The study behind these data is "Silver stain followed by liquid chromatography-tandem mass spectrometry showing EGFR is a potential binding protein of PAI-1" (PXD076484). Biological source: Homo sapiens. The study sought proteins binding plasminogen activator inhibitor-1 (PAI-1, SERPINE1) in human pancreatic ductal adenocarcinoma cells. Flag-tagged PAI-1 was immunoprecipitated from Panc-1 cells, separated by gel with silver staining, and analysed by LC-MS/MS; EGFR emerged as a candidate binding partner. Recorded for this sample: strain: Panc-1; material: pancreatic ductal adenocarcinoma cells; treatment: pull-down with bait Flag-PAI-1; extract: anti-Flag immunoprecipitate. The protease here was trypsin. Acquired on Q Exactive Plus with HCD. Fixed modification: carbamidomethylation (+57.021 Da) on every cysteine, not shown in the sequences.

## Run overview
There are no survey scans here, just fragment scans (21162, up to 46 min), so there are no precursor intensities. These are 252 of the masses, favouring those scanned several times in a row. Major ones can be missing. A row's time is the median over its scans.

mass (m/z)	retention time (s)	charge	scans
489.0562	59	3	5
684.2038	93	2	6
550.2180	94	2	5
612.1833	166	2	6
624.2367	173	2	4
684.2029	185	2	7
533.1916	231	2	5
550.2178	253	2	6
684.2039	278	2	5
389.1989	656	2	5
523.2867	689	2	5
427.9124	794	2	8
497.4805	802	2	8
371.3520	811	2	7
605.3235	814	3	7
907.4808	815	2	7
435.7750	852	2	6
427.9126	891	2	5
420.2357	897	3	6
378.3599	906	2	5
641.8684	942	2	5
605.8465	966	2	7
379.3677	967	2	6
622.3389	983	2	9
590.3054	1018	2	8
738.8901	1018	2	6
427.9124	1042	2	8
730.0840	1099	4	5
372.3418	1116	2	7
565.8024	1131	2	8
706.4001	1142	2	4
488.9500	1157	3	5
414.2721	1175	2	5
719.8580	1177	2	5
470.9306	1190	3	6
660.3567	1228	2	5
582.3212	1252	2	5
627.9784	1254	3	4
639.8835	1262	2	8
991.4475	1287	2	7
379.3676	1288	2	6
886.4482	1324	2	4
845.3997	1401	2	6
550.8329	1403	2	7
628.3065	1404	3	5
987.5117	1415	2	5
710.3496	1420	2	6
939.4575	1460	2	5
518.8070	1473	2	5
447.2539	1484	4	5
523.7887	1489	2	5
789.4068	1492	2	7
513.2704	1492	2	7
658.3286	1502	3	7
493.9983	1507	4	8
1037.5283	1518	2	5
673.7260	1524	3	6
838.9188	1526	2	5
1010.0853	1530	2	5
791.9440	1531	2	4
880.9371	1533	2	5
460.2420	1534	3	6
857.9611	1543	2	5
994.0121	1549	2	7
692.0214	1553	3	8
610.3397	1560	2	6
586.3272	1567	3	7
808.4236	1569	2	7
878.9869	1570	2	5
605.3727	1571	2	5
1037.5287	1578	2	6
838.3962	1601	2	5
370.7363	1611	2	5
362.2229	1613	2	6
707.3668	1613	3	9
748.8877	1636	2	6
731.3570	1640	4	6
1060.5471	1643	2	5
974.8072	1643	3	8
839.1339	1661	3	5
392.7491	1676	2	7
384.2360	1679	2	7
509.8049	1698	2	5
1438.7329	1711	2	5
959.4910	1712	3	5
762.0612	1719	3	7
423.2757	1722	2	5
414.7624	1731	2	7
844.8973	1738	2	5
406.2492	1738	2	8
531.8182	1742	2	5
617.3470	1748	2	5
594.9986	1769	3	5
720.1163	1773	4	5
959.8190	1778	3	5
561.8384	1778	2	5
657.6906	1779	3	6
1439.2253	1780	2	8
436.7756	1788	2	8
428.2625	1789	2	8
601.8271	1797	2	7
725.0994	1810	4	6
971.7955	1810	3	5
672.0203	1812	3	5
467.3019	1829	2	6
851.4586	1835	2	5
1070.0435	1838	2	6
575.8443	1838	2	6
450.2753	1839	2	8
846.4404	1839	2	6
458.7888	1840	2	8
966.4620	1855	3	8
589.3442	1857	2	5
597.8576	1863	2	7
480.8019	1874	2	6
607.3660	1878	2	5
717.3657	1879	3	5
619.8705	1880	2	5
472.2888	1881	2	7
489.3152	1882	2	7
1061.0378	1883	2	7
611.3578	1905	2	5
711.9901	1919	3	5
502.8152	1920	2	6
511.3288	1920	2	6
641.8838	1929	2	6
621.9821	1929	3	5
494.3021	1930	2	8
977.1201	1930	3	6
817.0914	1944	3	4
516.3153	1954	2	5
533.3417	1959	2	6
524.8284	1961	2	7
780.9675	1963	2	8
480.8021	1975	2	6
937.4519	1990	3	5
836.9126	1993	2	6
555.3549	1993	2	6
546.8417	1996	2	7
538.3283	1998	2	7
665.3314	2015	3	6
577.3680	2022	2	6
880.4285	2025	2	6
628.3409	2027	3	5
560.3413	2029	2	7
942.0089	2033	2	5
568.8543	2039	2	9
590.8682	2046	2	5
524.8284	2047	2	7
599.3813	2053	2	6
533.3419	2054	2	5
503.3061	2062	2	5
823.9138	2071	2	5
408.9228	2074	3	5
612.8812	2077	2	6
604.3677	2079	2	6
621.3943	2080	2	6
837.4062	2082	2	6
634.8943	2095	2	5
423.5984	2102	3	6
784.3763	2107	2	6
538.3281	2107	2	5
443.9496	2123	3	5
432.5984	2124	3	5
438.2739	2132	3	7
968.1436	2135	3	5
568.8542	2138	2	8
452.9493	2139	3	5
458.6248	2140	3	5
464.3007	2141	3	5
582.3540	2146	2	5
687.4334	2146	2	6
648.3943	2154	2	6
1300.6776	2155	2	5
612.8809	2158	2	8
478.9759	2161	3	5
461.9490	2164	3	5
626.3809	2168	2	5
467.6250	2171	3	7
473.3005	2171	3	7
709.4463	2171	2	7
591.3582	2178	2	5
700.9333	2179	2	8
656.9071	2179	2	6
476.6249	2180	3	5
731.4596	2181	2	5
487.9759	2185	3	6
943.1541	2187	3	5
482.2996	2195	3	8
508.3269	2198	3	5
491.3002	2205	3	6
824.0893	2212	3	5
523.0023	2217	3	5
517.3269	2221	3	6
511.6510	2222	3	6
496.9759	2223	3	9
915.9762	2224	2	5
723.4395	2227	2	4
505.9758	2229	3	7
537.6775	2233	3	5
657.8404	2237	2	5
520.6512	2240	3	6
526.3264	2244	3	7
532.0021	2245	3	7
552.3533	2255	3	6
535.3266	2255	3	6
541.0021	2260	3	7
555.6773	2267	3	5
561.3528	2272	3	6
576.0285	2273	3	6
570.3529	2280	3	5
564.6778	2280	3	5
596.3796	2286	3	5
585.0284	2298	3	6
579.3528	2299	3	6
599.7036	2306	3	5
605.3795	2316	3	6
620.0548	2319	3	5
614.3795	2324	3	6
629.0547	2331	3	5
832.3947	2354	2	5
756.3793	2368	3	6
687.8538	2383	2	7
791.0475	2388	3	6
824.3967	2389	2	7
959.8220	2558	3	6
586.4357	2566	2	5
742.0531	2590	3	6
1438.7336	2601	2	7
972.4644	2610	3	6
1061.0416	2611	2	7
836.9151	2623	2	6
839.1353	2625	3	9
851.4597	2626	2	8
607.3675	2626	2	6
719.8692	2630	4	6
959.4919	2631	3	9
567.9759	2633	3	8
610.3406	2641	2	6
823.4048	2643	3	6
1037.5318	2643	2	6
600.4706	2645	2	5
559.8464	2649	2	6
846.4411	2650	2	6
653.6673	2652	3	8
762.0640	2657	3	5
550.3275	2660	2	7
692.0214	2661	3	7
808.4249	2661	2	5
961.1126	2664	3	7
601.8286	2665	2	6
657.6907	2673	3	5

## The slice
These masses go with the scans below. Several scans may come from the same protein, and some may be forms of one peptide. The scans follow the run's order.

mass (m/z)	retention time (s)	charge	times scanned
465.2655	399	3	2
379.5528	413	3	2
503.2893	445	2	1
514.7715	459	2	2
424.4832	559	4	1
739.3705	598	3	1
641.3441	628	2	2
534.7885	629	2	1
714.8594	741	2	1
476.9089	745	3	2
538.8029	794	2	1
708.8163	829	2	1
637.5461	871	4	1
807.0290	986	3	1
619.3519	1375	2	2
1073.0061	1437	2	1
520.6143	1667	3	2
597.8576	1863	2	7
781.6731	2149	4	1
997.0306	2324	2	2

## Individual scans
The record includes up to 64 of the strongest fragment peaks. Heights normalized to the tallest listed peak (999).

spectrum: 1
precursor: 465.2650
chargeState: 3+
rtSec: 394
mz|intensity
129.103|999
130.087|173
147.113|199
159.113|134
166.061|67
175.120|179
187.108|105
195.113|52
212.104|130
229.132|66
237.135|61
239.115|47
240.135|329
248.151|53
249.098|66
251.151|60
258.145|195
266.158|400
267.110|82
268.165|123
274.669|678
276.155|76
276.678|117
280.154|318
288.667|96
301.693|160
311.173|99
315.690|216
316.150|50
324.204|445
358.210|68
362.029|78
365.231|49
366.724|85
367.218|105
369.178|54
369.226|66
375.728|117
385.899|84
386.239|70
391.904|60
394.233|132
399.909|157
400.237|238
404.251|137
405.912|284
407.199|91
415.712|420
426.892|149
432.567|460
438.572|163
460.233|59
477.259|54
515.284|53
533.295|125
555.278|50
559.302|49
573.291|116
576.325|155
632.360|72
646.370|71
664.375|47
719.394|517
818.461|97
Peptide call: HKPNVVSVEKEK
Estimated probability: 0.99
Protein: Tyrosine-protein kinase JAK1 (JAK1, P23458)
Peak assignments: [(147.113, "y1"), (276.155, "y2"), (404.251, "y3"), (533.295, "y4"), (632.360, "y5"), (719.394, "y6"), (818.461, "y7"), (266.158, "b2"), (477.259, "b4"), (576.325, "b5"), (288.667, "b5 2+"), (129.103, "y1-H2O"), (130.087, "y1-NH3"), (258.145, "y2-H2O"), (386.239, "y3-H2O"), (515.284, "y4-H2O"), (248.151, "b2-H2O"), (460.233, "b4-NH3"), (559.302, "b5-NH3"), (280.154, "b5-NH3 2+"), (311.173, "int PNV"), (316.150, "int SVE")]

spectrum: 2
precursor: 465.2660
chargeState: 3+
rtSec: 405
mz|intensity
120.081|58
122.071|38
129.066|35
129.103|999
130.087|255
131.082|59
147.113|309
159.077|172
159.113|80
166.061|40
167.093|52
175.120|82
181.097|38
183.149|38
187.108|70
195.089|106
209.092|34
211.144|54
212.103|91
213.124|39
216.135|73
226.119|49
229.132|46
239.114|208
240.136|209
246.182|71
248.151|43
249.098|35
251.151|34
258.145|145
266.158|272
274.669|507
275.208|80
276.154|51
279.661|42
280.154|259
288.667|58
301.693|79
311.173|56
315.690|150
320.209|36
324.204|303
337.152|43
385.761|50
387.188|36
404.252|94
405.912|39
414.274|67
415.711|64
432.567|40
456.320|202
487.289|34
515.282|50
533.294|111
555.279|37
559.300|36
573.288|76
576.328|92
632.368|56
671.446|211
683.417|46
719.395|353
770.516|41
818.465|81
The same precursor as scan 1 and at about the same time. Recurring here: scan 1's b5 2+, y1, y2, y3, y4, y5, y6 and y7.
Peptide call: HKPNVVSVEKEK
Estimated probability: 0.99
Protein: Tyrosine-protein kinase JAK1 (JAK1, P23458)
Peak assignments: [(147.113, "y1"), (276.154, "y2"), (404.252, "y3"), (533.294, "y4"), (632.368, "y5"), (719.395, "y6"), (818.465, "y7"), (576.328, "b5"), (288.667, "b5 2+"), (129.103, "y1-H2O"), (130.087, "y1-NH3"), (258.145, "y2-H2O"), (515.282, "y4-H2O"), (248.151, "b2-H2O"), (559.300, "b5-NH3"), (279.661, "b5-H2O 2+"), (280.154, "b5-NH3 2+"), (311.173, "int PNV"), (387.188, "int EKE")]

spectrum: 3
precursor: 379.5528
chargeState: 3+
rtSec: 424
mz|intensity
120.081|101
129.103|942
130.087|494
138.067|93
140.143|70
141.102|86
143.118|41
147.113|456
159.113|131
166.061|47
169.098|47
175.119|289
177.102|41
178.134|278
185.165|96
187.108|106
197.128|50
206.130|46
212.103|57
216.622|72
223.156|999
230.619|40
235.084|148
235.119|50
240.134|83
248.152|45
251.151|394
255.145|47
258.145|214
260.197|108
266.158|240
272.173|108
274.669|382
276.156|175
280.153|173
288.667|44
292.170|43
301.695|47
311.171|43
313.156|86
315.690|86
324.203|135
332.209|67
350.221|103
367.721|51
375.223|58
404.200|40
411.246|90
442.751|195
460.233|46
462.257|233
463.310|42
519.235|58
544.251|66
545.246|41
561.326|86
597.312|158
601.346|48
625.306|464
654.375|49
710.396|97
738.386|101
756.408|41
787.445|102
Against scan 1, this peptide measures about 257.14 Da lighter. Recurring here: scan 1's b5 2+, y1 and y2. Shifted by that mass: scan 1's y5 to 375.223 (y3 here), y6 to 462.257 (y4 here), y7 to 561.326 (y5 here).
Peptide call: HKPNVVSVEK
Estimated probability: 0.99
Protein: Tyrosine-protein kinase JAK1 (JAK1, P23458)
Peak assignments: [(147.113, "y1"), (276.156, "y2"), (375.223, "y3"), (462.257, "y4"), (561.326, "y5"), (288.667, "b5 2+"), (129.103, "y1-H2O"), (130.087, "y1-NH3"), (258.145, "y2-H2O"), (248.152, "b2-H2O"), (460.233, "b4-NH3"), (230.619, "b4-NH3 2+"), (280.153, "b5-NH3 2+"), (311.171, "int PNV")]

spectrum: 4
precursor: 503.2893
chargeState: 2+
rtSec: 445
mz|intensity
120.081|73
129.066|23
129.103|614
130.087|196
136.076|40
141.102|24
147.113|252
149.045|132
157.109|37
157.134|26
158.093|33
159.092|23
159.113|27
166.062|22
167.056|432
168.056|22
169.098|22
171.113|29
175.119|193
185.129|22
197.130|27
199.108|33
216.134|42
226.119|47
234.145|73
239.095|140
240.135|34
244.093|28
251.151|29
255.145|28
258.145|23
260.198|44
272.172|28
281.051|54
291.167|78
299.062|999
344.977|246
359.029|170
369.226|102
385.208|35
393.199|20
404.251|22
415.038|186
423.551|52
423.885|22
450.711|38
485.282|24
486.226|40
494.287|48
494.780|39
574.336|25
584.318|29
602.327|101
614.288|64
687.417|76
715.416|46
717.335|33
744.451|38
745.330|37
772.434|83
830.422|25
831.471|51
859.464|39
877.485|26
Peptide call: RLGSSTLGSK
Estimated probability: 0.90
Protein: CLIP-associating protein 1 (CLASP1, Q7Z460)
Peak assignments: [(147.113, "y1"), (234.145, "y2"), (291.167, "y3"), (404.251, "y4"), (602.327, "b6"), (715.416, "b7"), (772.434, "b8"), (859.464, "b9"), (129.103, "y1-H2O"), (130.087, "y1-NH3"), (216.134, "y2-H2O"), (584.318, "b6-H2O"), (574.336, "a6"), (687.417, "a7"), (831.471, "a9"), (494.287, "precursor-H2O 2+"), (494.780, "precursor-NH3 2+")]

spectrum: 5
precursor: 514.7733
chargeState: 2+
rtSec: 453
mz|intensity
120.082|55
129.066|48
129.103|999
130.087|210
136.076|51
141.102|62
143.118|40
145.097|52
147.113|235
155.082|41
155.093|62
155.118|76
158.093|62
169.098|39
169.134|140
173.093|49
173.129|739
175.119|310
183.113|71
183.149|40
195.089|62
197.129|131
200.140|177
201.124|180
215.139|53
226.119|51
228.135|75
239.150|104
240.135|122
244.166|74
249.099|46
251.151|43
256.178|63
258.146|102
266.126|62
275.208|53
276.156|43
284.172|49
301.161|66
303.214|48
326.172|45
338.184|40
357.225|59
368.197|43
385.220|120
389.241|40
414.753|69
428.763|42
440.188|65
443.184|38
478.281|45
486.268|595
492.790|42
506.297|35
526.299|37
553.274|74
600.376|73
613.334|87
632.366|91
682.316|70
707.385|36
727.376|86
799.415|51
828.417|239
Peptide call: SLTNSHLEK
Estimated probability: 0.99
Protein: Sodium-coupled neutral amino acid symporter 1 (SLC38A1, Q9H2H9)
Peak assignments: [(147.113, "y1"), (276.156, "y2"), (389.241, "y3"), (526.299, "y4"), (613.334, "y5"), (727.376, "y6"), (828.417, "y7"), (201.124, "b2"), (129.103, "y1-H2O"), (130.087, "y1-NH3"), (258.146, "y2-H2O"), (183.113, "b2-H2O"), (368.197, "b7-H2O 2+"), (173.129, "a2"), (338.184, "int SHL"), (440.188, "int TNSH")]

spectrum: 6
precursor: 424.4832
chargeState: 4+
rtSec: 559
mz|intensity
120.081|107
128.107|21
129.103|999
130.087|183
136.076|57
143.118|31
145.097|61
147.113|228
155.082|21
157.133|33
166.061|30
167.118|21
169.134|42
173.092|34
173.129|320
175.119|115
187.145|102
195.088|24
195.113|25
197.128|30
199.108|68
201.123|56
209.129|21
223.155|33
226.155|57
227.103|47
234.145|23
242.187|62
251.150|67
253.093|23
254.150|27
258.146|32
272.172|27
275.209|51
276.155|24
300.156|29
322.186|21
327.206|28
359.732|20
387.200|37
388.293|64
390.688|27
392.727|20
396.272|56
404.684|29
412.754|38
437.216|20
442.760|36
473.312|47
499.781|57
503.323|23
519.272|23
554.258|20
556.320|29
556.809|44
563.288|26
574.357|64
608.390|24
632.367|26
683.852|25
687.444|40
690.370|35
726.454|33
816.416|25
Peptide call: SLKPESGGN(deam)HIADLKK
Estimated probability: 0.85
Protein: Tyrosine-protein kinase JAK1 (JAK1, P23458)
Peak assignments: [(147.113, "y1"), (275.209, "y2"), (388.293, "y3"), (503.323, "y4"), (574.357, "y5"), (687.444, "y6"), (412.754, "y7 2+"), (683.852, "y13 2+"), (201.123, "b2"), (129.103, "y1-H2O"), (130.087, "y1-NH3"), (173.129, "a2"), (300.156, "int IAD"), (322.186, "int HIA"), (437.216, "int N(deam)HIA")]

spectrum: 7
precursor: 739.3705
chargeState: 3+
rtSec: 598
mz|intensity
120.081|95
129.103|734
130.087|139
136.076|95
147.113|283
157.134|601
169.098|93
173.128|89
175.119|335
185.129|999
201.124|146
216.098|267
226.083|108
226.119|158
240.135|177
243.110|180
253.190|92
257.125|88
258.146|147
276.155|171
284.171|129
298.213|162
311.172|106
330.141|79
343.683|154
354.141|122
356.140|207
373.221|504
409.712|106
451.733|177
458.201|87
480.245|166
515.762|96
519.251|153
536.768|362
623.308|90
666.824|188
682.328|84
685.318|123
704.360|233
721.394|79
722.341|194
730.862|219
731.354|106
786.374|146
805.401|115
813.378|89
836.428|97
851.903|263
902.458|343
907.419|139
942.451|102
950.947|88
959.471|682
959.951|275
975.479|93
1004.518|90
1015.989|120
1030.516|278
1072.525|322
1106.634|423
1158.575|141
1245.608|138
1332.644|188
Peptide call: LALSQNQQSSGAAGPTGKNEEK via the M+1 peak
Estimated probability: 0.90
Protein: Luc7-like protein 3 (LUC7L3, O95232)
Peak assignments: [(147.113, "y1"), (276.155, "y2"), (704.360, "y6"), (805.401, "y7"), (902.458, "y8"), (451.733, "y8 2+"), (959.471, "y9"), (480.245, "y9 2+"), (1030.516, "y10"), (515.762, "y10 2+"), (1158.575, "y12"), (1245.608, "y13"), (623.308, "y13 2+"), (1332.644, "y14"), (666.824, "y14 2+"), (730.862, "y15 2+"), (851.903, "y17 2+"), (1015.989, "y20 2+"), (185.129, "b2"), (298.213, "b3"), (129.103, "y1-H2O"), (130.087, "y1-NH3"), (258.146, "y2-H2O"), (942.451, "y9-NH3"), (722.341, "y15-NH3 2+"), (786.374, "y16-NH3 2+"), (907.419, "y18-NH3 2+"), (950.947, "y19-NH3 2+"), (157.134, "a2"), (173.128, "int LS-CO"), (201.124, "int LS"), (216.098, "int SQ"), (226.119, "int AGP"), (243.110, "int QN"), (257.125, "int QQ"), (330.141, "int SQN"), (458.201, "int SQNQ")]

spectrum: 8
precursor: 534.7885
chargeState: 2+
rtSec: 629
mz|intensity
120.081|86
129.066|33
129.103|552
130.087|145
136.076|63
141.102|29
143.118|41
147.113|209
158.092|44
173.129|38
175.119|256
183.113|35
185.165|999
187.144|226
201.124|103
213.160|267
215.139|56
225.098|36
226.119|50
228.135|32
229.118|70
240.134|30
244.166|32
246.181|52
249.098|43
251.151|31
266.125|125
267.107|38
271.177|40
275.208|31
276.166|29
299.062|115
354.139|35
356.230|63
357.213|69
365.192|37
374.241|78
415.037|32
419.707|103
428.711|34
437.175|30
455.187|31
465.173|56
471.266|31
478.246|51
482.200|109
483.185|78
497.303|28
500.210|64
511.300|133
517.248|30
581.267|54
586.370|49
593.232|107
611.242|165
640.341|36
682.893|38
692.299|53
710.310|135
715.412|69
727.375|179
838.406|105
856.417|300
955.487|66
Peptide call: LVESEHQVK
Estimated probability: 0.99
Protein: Tyrosine-protein kinase JAK1 (JAK1, P23458)
Peak assignments: [(147.113, "y1"), (246.181, "y2"), (374.241, "y3"), (511.300, "y4"), (640.341, "y5"), (727.375, "y6"), (856.417, "y7"), (428.711, "y7 2+"), (955.487, "y8"), (478.246, "y8 2+"), (213.160, "b2"), (129.103, "y1-H2O"), (130.087, "y1-NH3"), (356.230, "y3-H2O"), (357.213, "y3-NH3"), (838.406, "y7-H2O"), (419.707, "y7-H2O 2+"), (185.165, "a2"), (201.124, "int VE-CO"), (228.135, "int QV"), (229.118, "int VE"), (249.098, "int EH-H2O"), (266.125, "int HQ"), (267.107, "int EH"), (354.139, "int SEH"), (365.192, "int HQV"), (482.200, "int SEHQ"), (483.185, "int ESEH")]

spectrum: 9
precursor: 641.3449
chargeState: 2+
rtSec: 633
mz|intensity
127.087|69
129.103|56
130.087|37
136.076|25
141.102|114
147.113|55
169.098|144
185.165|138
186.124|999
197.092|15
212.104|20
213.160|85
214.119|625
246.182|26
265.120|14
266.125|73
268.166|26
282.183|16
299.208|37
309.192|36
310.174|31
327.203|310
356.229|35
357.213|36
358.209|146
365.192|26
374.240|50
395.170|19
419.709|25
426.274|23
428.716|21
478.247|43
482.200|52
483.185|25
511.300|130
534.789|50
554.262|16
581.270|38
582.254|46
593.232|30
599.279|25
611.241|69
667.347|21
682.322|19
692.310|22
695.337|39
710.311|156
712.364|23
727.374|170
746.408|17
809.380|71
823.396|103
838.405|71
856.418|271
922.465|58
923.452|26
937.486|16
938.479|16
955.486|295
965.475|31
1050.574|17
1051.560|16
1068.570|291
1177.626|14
Against scan 8, this peptide measures about 213.11 Da heavier. Recurring here: that scan's y2, y3, y4, y6, y7, y7 2+, y8 and y8 2+. Shifted by that mass: that scan's b2 to 426.274 (b4 here).
Peptide call: NVLVESEHQVK
Estimated probability: 0.99
Protein: Tyrosine-protein kinase JAK1 (JAK1, P23458)
Peak assignments: [(147.113, "y1"), (246.182, "y2"), (374.240, "y3"), (511.300, "y4"), (727.374, "y6"), (856.418, "y7"), (428.716, "y7 2+"), (955.486, "y8"), (478.247, "y8 2+"), (1068.570, "y9"), (534.789, "y9 2+"), (214.119, "b2"), (327.203, "b3"), (426.274, "b4"), (129.103, "y1-H2O"), (130.087, "y1-NH3"), (356.229, "y3-H2O"), (357.213, "y3-NH3"), (838.405, "y7-H2O"), (419.709, "y7-H2O 2+"), (197.092, "b2-NH3"), (309.192, "b3-H2O"), (310.174, "b3-NH3"), (186.124, "a2"), (299.208, "a3"), (185.165, "int VL-CO"), (213.160, "int VL"), (266.125, "int HQ"), (365.192, "int HQV"), (395.170, "int EHQ"), (482.200, "int SEHQ"), (483.185, "int ESEH")]

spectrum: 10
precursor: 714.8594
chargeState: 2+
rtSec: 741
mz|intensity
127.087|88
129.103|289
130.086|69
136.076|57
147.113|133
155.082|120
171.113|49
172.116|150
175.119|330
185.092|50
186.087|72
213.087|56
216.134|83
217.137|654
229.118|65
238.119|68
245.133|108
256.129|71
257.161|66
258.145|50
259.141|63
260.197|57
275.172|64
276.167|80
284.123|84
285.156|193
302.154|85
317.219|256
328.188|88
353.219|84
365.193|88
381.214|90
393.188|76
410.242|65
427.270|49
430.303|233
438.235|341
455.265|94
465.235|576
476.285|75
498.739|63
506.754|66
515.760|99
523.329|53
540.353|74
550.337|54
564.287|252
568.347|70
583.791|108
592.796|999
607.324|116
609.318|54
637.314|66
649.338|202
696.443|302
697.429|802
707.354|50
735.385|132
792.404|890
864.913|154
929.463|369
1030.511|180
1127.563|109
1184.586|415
Peptide call: MIGPTHGQMTVTR
Estimated probability: 0.99
Protein: Tyrosine-protein kinase JAK1 (JAK1, P23458)
Peak assignments: [(175.119, "y1"), (276.167, "y2"), (476.285, "y4"), (607.324, "y5"), (735.385, "y6"), (792.404, "y7"), (929.463, "y8"), (465.235, "y8 2+"), (1030.511, "y9"), (515.760, "y9 2+"), (1127.563, "y10"), (564.287, "y10 2+"), (1184.586, "y11"), (592.796, "y11 2+"), (649.338, "y12 2+"), (245.133, "b2"), (302.154, "b3"), (637.314, "b6"), (259.141, "y2-NH3"), (506.754, "y9-H2O 2+"), (583.791, "y11-H2O 2+"), (217.137, "a2"), (609.318, "a6"), (127.087, "int GP-CO"), (155.082, "int GP"), (171.113, "int IG"), (186.087, "int GQ"), (238.119, "int GPT-H2O"), (256.129, "int GPT"), (393.188, "int GPTH")]

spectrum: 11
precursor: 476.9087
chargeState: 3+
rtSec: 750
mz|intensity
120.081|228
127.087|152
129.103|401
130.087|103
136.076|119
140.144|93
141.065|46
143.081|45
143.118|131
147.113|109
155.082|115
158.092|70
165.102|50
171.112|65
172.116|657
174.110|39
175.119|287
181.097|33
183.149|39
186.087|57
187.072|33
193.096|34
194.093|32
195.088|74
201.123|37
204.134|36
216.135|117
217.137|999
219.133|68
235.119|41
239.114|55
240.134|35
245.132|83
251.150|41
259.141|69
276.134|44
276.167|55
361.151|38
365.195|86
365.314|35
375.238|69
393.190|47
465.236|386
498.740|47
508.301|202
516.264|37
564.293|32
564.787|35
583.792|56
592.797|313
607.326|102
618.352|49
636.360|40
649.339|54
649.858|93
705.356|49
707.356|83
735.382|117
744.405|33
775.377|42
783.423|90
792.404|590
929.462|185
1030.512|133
The same neutral mass as scan 10, at another charge and at about the same time. Recurring here: that scan's y5, y6, y7, y8, y8 2+, y9, y11 2+ and y12 2+.
Peptide call: MIGPTHGQMTVTR
Estimated probability: 0.99
Protein: Tyrosine-protein kinase JAK1 (JAK1, P23458)
Peak assignments: [(175.119, "y1"), (276.167, "y2"), (375.238, "y3"), (607.326, "y5"), (735.382, "y6"), (792.404, "y7"), (929.462, "y8"), (465.236, "y8 2+"), (1030.512, "y9"), (592.797, "y11 2+"), (649.339, "y12 2+"), (245.132, "b2"), (158.092, "y1-NH3"), (259.141, "y2-NH3"), (775.377, "y7-NH3"), (583.792, "y11-H2O 2+"), (217.137, "a2"), (127.087, "int GP-CO"), (143.118, "int IG-CO"), (155.082, "int GP"), (171.112, "int IG"), (186.087, "int GQ"), (195.088, "int HG"), (201.123, "int TV"), (239.114, "int TH"), (393.190, "int GPTH")]

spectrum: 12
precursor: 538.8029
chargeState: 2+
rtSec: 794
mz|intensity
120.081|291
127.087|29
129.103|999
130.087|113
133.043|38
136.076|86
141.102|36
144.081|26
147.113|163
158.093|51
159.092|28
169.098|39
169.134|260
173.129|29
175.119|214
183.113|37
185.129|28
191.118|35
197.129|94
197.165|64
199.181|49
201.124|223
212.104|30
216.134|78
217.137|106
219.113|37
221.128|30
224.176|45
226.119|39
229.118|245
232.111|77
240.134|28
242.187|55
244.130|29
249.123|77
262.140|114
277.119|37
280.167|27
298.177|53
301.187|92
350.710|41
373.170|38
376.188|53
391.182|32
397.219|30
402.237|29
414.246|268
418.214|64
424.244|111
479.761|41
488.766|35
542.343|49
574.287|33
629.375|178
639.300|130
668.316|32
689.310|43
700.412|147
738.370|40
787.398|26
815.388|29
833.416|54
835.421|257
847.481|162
Peptide call: KLPVTFEDK
Estimated probability: 0.99
Protein: Intersectin-1 (ITSN1, Q15811) (or a close relative)
Peak assignments: [(147.113, "y1"), (262.140, "y2"), (391.182, "y3"), (639.300, "y5"), (738.370, "y6"), (835.421, "y7"), (418.214, "y7 2+"), (242.187, "b2"), (129.103, "y1-H2O"), (130.087, "y1-NH3"), (244.130, "y2-H2O"), (373.170, "y3-H2O"), (224.176, "b2-H2O"), (280.167, "int PVT-H2O"), (298.177, "int PVT"), (574.287, "int PVTFE"), (689.310, "int PVTFED"), (120.081, "imm. F")]

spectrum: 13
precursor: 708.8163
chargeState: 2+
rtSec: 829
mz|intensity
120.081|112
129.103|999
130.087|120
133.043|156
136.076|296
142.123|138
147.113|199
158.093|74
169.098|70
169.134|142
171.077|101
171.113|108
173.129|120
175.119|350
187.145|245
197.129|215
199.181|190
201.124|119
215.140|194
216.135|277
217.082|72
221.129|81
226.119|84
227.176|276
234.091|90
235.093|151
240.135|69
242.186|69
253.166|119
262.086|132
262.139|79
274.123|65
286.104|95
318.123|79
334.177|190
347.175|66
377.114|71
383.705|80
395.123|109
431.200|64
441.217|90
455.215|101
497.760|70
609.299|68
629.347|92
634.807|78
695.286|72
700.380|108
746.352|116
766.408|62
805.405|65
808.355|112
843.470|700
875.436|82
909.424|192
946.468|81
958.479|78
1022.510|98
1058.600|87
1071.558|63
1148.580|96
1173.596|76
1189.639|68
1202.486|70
Peptide call: LTADAHHYLCTD
Estimated probability: 0.99
Protein: Tyrosine-protein kinase JAK1 (JAK1, P23458)
Peak assignments: [(235.093, "y2"), (395.123, "y3"), (1202.486, "y10"), (215.140, "b2"), (609.299, "b6"), (746.352, "b7"), (909.424, "b8"), (455.215, "b8 2+"), (1022.510, "b9"), (217.082, "y2-H2O"), (377.114, "y3-H2O"), (197.129, "b2-H2O"), (187.145, "a2"), (133.043, "imm. C(cam)"), (136.076, "imm. Y")]

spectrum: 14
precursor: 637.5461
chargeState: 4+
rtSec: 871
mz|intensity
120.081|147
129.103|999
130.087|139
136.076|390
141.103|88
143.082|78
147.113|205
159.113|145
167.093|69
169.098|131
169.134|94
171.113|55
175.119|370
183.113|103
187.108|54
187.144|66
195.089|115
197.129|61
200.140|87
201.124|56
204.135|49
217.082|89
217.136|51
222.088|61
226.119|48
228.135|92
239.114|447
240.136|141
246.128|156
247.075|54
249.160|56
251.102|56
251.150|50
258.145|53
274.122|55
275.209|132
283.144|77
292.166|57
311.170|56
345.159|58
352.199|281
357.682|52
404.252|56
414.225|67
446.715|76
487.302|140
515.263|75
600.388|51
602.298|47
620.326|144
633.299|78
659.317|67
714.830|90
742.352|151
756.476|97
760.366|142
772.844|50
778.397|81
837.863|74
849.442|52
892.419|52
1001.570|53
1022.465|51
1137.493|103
Peptide call: THIYSGTLMDYKDDEGTSEEKK
Estimated probability: 0.99
Protein: Tyrosine-protein kinase JAK1 (JAK1, P23458)
Peak assignments: [(147.113, "y1"), (275.209, "y2"), (404.252, "y3"), (620.326, "y5"), (778.397, "y7"), (1022.465, "y9"), (1137.493, "y10"), (633.299, "y11 2+"), (714.830, "y12 2+"), (837.863, "y14 2+"), (239.114, "b2"), (352.199, "b3"), (515.263, "b4"), (602.298, "b5"), (659.317, "b6"), (760.366, "b7"), (129.103, "y1-H2O"), (130.087, "y1-NH3"), (258.145, "y4-H2O 2+"), (742.352, "b7-H2O"), (136.076, "imm. Y")]

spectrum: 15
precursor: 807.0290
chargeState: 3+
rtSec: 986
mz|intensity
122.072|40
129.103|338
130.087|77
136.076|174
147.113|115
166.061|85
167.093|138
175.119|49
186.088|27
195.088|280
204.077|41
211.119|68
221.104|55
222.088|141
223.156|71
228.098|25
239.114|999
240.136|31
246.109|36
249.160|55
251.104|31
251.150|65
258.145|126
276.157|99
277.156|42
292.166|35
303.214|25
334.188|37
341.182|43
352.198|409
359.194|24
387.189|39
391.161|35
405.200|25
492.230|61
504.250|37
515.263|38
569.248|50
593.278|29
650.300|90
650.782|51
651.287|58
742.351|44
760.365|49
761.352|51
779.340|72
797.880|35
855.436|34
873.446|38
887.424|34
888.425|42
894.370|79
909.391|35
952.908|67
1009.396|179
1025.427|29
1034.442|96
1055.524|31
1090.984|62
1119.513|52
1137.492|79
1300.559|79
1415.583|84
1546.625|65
Relative to scan 14, the neutral mass is about 128.09 Da lighter. Recurring here: scan 14's b2, b3, b4, b7 and y1. Moved by the same mass: that scan's y3 to 276.157 (y2 here), y5 to 492.230 (y4 here), y7 to 650.300 (y6 here), y9 to 894.370 (y8 here), y10 to 1009.396 (y9 here).
Peptide call: THIYSGTLMDYKDDEGTSEEK
Estimated probability: 0.99
Protein: Tyrosine-protein kinase JAK1 (JAK1, P23458)
Peak assignments: [(147.113, "y1"), (276.157, "y2"), (405.200, "y3"), (492.230, "y4"), (593.278, "y5"), (650.300, "y6"), (779.340, "y7"), (894.370, "y8"), (1009.396, "y9"), (1137.492, "y10"), (569.248, "y10 2+"), (1300.559, "y11"), (650.782, "y11 2+"), (1415.583, "y12"), (1546.625, "y13"), (909.391, "y16 2+"), (952.908, "y17 2+"), (1034.442, "y18 2+"), (1090.984, "y19 2+"), (239.114, "b2"), (352.198, "b3"), (515.263, "b4"), (760.365, "b7"), (873.446, "b8"), (1119.513, "b10"), (129.103, "y1-H2O"), (130.087, "y1-NH3"), (258.145, "y2-H2O"), (387.189, "y3-H2O"), (1025.427, "y18-H2O 2+"), (221.104, "b2-H2O"), (334.188, "b3-H2O"), (742.351, "b7-H2O"), (855.436, "b8-H2O"), (211.119, "a2"), (223.156, "int HI-CO"), (228.098, "int SGT-H2O"), (246.109, "int SGT"), (249.160, "int IY-CO"), (251.104, "int YS"), (251.150, "int HI"), (277.156, "int IY"), (292.166, "int YK"), (359.194, "int SGTL"), (136.076, "imm. Y"), (651.287, "y11 2+ 13C")]

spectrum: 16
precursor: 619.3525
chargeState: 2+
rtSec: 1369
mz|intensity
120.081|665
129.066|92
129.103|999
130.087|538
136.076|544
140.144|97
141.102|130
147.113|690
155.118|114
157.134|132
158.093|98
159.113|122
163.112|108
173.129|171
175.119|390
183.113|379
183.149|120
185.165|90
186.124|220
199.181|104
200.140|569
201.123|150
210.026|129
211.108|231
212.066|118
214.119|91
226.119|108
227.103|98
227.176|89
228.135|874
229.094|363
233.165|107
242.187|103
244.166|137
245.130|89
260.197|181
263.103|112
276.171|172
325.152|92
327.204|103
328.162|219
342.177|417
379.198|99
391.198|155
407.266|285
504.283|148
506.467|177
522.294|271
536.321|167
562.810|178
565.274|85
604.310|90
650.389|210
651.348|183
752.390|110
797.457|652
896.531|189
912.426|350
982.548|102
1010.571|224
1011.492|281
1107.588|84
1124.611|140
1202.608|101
Peptide call: INNVFKDFLK
Estimated probability: 0.99
Protein: Tyrosine-protein kinase JAK1 (JAK1, P23458)
Peak assignments: [(147.113, "y1"), (260.197, "y2"), (407.266, "y3"), (522.294, "y4"), (650.389, "y5"), (797.457, "y6"), (896.531, "y7"), (1010.571, "y8"), (1124.611, "y9"), (562.810, "y9 2+"), (228.135, "b2"), (342.177, "b3"), (129.103, "y1-H2O"), (130.087, "y1-NH3"), (242.187, "y2-H2O"), (504.283, "y4-H2O"), (1107.588, "y9-NH3"), (211.108, "b2-NH3"), (325.152, "b3-NH3"), (200.140, "a2"), (186.124, "int NV-CO"), (214.119, "int NV"), (229.094, "int NN"), (263.103, "int DF"), (276.171, "int FK"), (328.162, "int NNV"), (391.198, "int FKD"), (120.081, "imm. F")]

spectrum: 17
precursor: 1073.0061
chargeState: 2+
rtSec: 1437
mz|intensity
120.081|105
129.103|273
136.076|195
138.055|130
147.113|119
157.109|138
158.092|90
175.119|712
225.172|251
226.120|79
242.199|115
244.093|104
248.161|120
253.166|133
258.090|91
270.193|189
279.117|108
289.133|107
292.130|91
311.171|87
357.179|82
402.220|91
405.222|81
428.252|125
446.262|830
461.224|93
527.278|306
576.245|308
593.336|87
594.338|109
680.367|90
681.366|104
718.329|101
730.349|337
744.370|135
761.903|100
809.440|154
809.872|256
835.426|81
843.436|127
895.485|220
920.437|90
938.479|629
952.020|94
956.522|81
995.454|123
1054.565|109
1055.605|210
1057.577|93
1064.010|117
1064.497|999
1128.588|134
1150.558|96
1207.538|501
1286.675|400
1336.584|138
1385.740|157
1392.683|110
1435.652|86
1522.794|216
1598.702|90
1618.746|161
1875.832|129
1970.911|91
Peptide call: RLPCPPNCPDEVYQLMR
Estimated probability: 0.99
Protein: Tyrosine-protein kinase JAK1 (JAK1, P23458)
Peak assignments: [(175.119, "y1"), (809.440, "y6"), (938.479, "y7"), (1150.558, "y9"), (1618.746, "y13"), (809.872, "y13 2+"), (1875.832, "y15"), (270.193, "b2"), (527.278, "b4"), (835.426, "b7"), (995.454, "b8"), (1207.538, "b10"), (1336.584, "b11"), (1435.652, "b12"), (718.329, "b12 2+"), (1598.702, "b13"), (920.437, "b15 2+"), (1970.911, "b16"), (157.109, "y1-H2O"), (158.092, "y1-NH3"), (289.133, "y2-NH3"), (402.220, "y3-NH3"), (253.166, "b2-NH3"), (242.199, "a2"), (1064.010, "precursor-H2O 2+"), (1064.497, "precursor-NH3 2+"), (258.090, "int PC"), (292.130, "int YQ"), (136.076, "imm. Y")]

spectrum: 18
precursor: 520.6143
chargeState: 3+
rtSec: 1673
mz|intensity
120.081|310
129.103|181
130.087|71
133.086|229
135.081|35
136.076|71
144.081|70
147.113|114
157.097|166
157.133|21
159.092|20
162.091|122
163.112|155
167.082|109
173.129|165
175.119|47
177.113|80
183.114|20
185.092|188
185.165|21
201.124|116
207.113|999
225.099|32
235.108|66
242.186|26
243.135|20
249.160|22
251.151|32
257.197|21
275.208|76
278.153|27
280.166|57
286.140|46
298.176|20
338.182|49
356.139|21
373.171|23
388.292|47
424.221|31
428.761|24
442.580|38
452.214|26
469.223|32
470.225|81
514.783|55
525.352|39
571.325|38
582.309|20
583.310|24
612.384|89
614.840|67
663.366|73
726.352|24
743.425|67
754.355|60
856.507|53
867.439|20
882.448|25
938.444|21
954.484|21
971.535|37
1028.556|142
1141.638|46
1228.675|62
Peptide call: SFPSLGDLMSHLKK
Estimated probability: 0.99
Protein: Tyrosine-protein kinase JAK1 (JAK1, P23458)
Peak assignments: [(147.113, "y1"), (275.208, "y2"), (388.292, "y3"), (525.352, "y4"), (612.384, "y5"), (743.425, "y6"), (856.507, "y7"), (428.761, "y7 2+"), (971.535, "y8"), (1028.556, "y9"), (514.783, "y9 2+"), (1141.638, "y10"), (571.325, "y10 2+"), (1228.675, "y11"), (614.840, "y11 2+"), (663.366, "y12 2+"), (442.580, "y12 3+"), (235.108, "b2"), (129.103, "y1-H2O"), (130.087, "y1-NH3"), (257.197, "y2-H2O"), (207.113, "a2"), (157.097, "int PS-CO"), (167.082, "int PS-H2O"), (173.129, "int SL-CO"), (183.114, "int SL-H2O"), (185.092, "int PS"), (201.124, "int SL"), (225.099, "int SH"), (242.186, "int LK"), (251.151, "int HL"), (280.166, "int PSL-H2O"), (286.140, "int LGD"), (298.176, "int PSL"), (338.182, "int SHL"), (356.139, "int MSH"), (373.171, "int SLGD"), (469.223, "int LMSH"), (470.225, "int PSLGD"), (583.310, "int PSLGDL"), (120.081, "imm. F")]

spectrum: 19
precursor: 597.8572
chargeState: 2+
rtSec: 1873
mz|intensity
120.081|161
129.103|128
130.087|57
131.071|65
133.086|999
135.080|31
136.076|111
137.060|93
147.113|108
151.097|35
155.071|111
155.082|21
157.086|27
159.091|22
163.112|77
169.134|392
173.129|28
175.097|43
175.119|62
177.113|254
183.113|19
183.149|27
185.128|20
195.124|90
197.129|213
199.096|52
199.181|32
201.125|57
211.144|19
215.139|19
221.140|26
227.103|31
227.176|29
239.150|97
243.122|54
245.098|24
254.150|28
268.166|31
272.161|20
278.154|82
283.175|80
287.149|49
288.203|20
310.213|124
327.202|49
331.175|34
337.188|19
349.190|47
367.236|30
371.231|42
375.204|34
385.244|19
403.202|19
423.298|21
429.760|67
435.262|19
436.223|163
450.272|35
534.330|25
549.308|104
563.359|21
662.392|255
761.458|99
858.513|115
Peptide call: not identified

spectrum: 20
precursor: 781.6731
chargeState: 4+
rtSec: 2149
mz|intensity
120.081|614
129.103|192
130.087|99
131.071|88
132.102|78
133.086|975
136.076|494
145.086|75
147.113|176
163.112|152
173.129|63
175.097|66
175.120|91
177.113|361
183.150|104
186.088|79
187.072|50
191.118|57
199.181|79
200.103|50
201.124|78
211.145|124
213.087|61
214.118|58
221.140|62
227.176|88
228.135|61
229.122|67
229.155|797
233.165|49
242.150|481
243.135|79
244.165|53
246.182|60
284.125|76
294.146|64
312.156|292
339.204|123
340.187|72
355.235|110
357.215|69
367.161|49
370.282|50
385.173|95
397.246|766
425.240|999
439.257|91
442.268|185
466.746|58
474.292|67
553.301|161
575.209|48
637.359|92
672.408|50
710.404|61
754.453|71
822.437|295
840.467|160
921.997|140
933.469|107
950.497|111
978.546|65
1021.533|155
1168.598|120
Peptide call: KKIPDATPLLDASSLEYLFAQGQYDLVK
Estimated probability: 0.90
Protein: Tyrosine-protein kinase JAK1 (JAK1, P23458)
Peak assignments: [(147.113, "y1"), (246.182, "y2"), (474.292, "y4"), (637.359, "y5"), (822.437, "y7"), (950.497, "y8"), (1021.533, "y9"), (1168.598, "y10"), (129.103, "b2 2+"), (370.282, "b3"), (754.453, "b7"), (840.467, "b16 2+"), (921.997, "b17 2+"), (978.546, "b18 2+"), (130.087, "y1-NH3"), (229.155, "y2-NH3"), (933.469, "y8-NH3"), (466.746, "y8-H2O 2+"), (710.404, "b14-H2O 2+"), (284.125, "int PDA"), (385.173, "int PDAT"), (439.257, "int PLLD"), (120.081, "imm. F"), (136.076, "imm. Y")]

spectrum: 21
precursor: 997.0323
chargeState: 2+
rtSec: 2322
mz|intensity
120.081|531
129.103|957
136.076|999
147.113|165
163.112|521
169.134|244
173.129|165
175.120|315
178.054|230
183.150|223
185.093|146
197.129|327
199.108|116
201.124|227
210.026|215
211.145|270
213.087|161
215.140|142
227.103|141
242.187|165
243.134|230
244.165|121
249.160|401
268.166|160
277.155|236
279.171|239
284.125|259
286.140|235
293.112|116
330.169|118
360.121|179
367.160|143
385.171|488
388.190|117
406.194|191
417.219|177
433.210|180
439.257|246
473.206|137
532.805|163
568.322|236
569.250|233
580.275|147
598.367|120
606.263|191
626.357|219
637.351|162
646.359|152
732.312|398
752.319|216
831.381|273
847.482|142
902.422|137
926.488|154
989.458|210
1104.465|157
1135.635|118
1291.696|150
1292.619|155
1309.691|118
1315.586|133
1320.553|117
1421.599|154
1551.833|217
Peptide call: KIPDATPLLDASSLEYLF
Estimated probability: 0.90
Protein: Tyrosine-protein kinase JAK1 (JAK1, P23458)
Peak assignments: [(279.171, "y2"), (242.187, "b2"), (626.357, "b6"), (532.805, "b10 2+"), (1135.635, "b11"), (568.322, "b11 2+"), (1309.691, "b13"), (1551.833, "b15"), (1291.696, "b13-H2O"), (284.125, "int PDA"), (330.169, "int SLE"), (385.171, "int PDAT"), (439.257, "int PLLD"), (120.081, "imm. F"), (136.076, "imm. Y")]

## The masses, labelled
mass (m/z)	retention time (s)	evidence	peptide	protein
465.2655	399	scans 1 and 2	HKPNVVSVEKEK	JAK1
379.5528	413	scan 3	HKPNVVSVEK	JAK1
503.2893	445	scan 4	RLGSSTLGSK	CLASP1
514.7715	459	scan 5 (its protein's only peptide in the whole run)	SLTNSHLEK	SLC38A1 (rests on one peptide)
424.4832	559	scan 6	SLKPESGGN(deam)HIADLKK	JAK1
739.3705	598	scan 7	LALSQNQQSSGAAGPTGKNEEK via the M+1 peak	LUC7L3
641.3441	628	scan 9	NVLVESEHQVK	JAK1
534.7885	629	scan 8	LVESEHQVK	JAK1
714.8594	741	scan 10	MIGPTHGQMTVTR	JAK1
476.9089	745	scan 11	MIGPTHGQMTVTR	JAK1
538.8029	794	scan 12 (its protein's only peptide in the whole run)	KLPVTFEDK	ITSN1 (or a close relative) (rests on one peptide)
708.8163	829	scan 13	LTADAHHYLCTD	JAK1
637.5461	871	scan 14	THIYSGTLMDYKDDEGTSEEKK	JAK1
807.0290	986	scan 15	THIYSGTLMDYKDDEGTSEEK	JAK1
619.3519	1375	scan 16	INNVFKDFLK	JAK1
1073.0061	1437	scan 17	RLPCPPNCPDEVYQLMR	JAK1
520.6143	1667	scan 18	SFPSLGDLMSHLKK	JAK1
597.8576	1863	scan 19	not assigned	-
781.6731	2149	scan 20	KKIPDATPLLDASSLEYLFAQGQYDLVK	JAK1
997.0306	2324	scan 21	KIPDATPLLDASSLEYLF	JAK1

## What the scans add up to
- Scans 1, 2, 3, 6, 8, 9, 10, 11, 13, 14, 15, 16, 17, 18, 20 and 21: 14 peptides of Tyrosine-protein kinase JAK1 (JAK1, P23458). These scans cover residues 141-168, 240-249, 327-338, 415-426, 515-528, 595-616, 909-924, 1008-1018, 1091-1103 and 1113-1129 of its 1154 residues.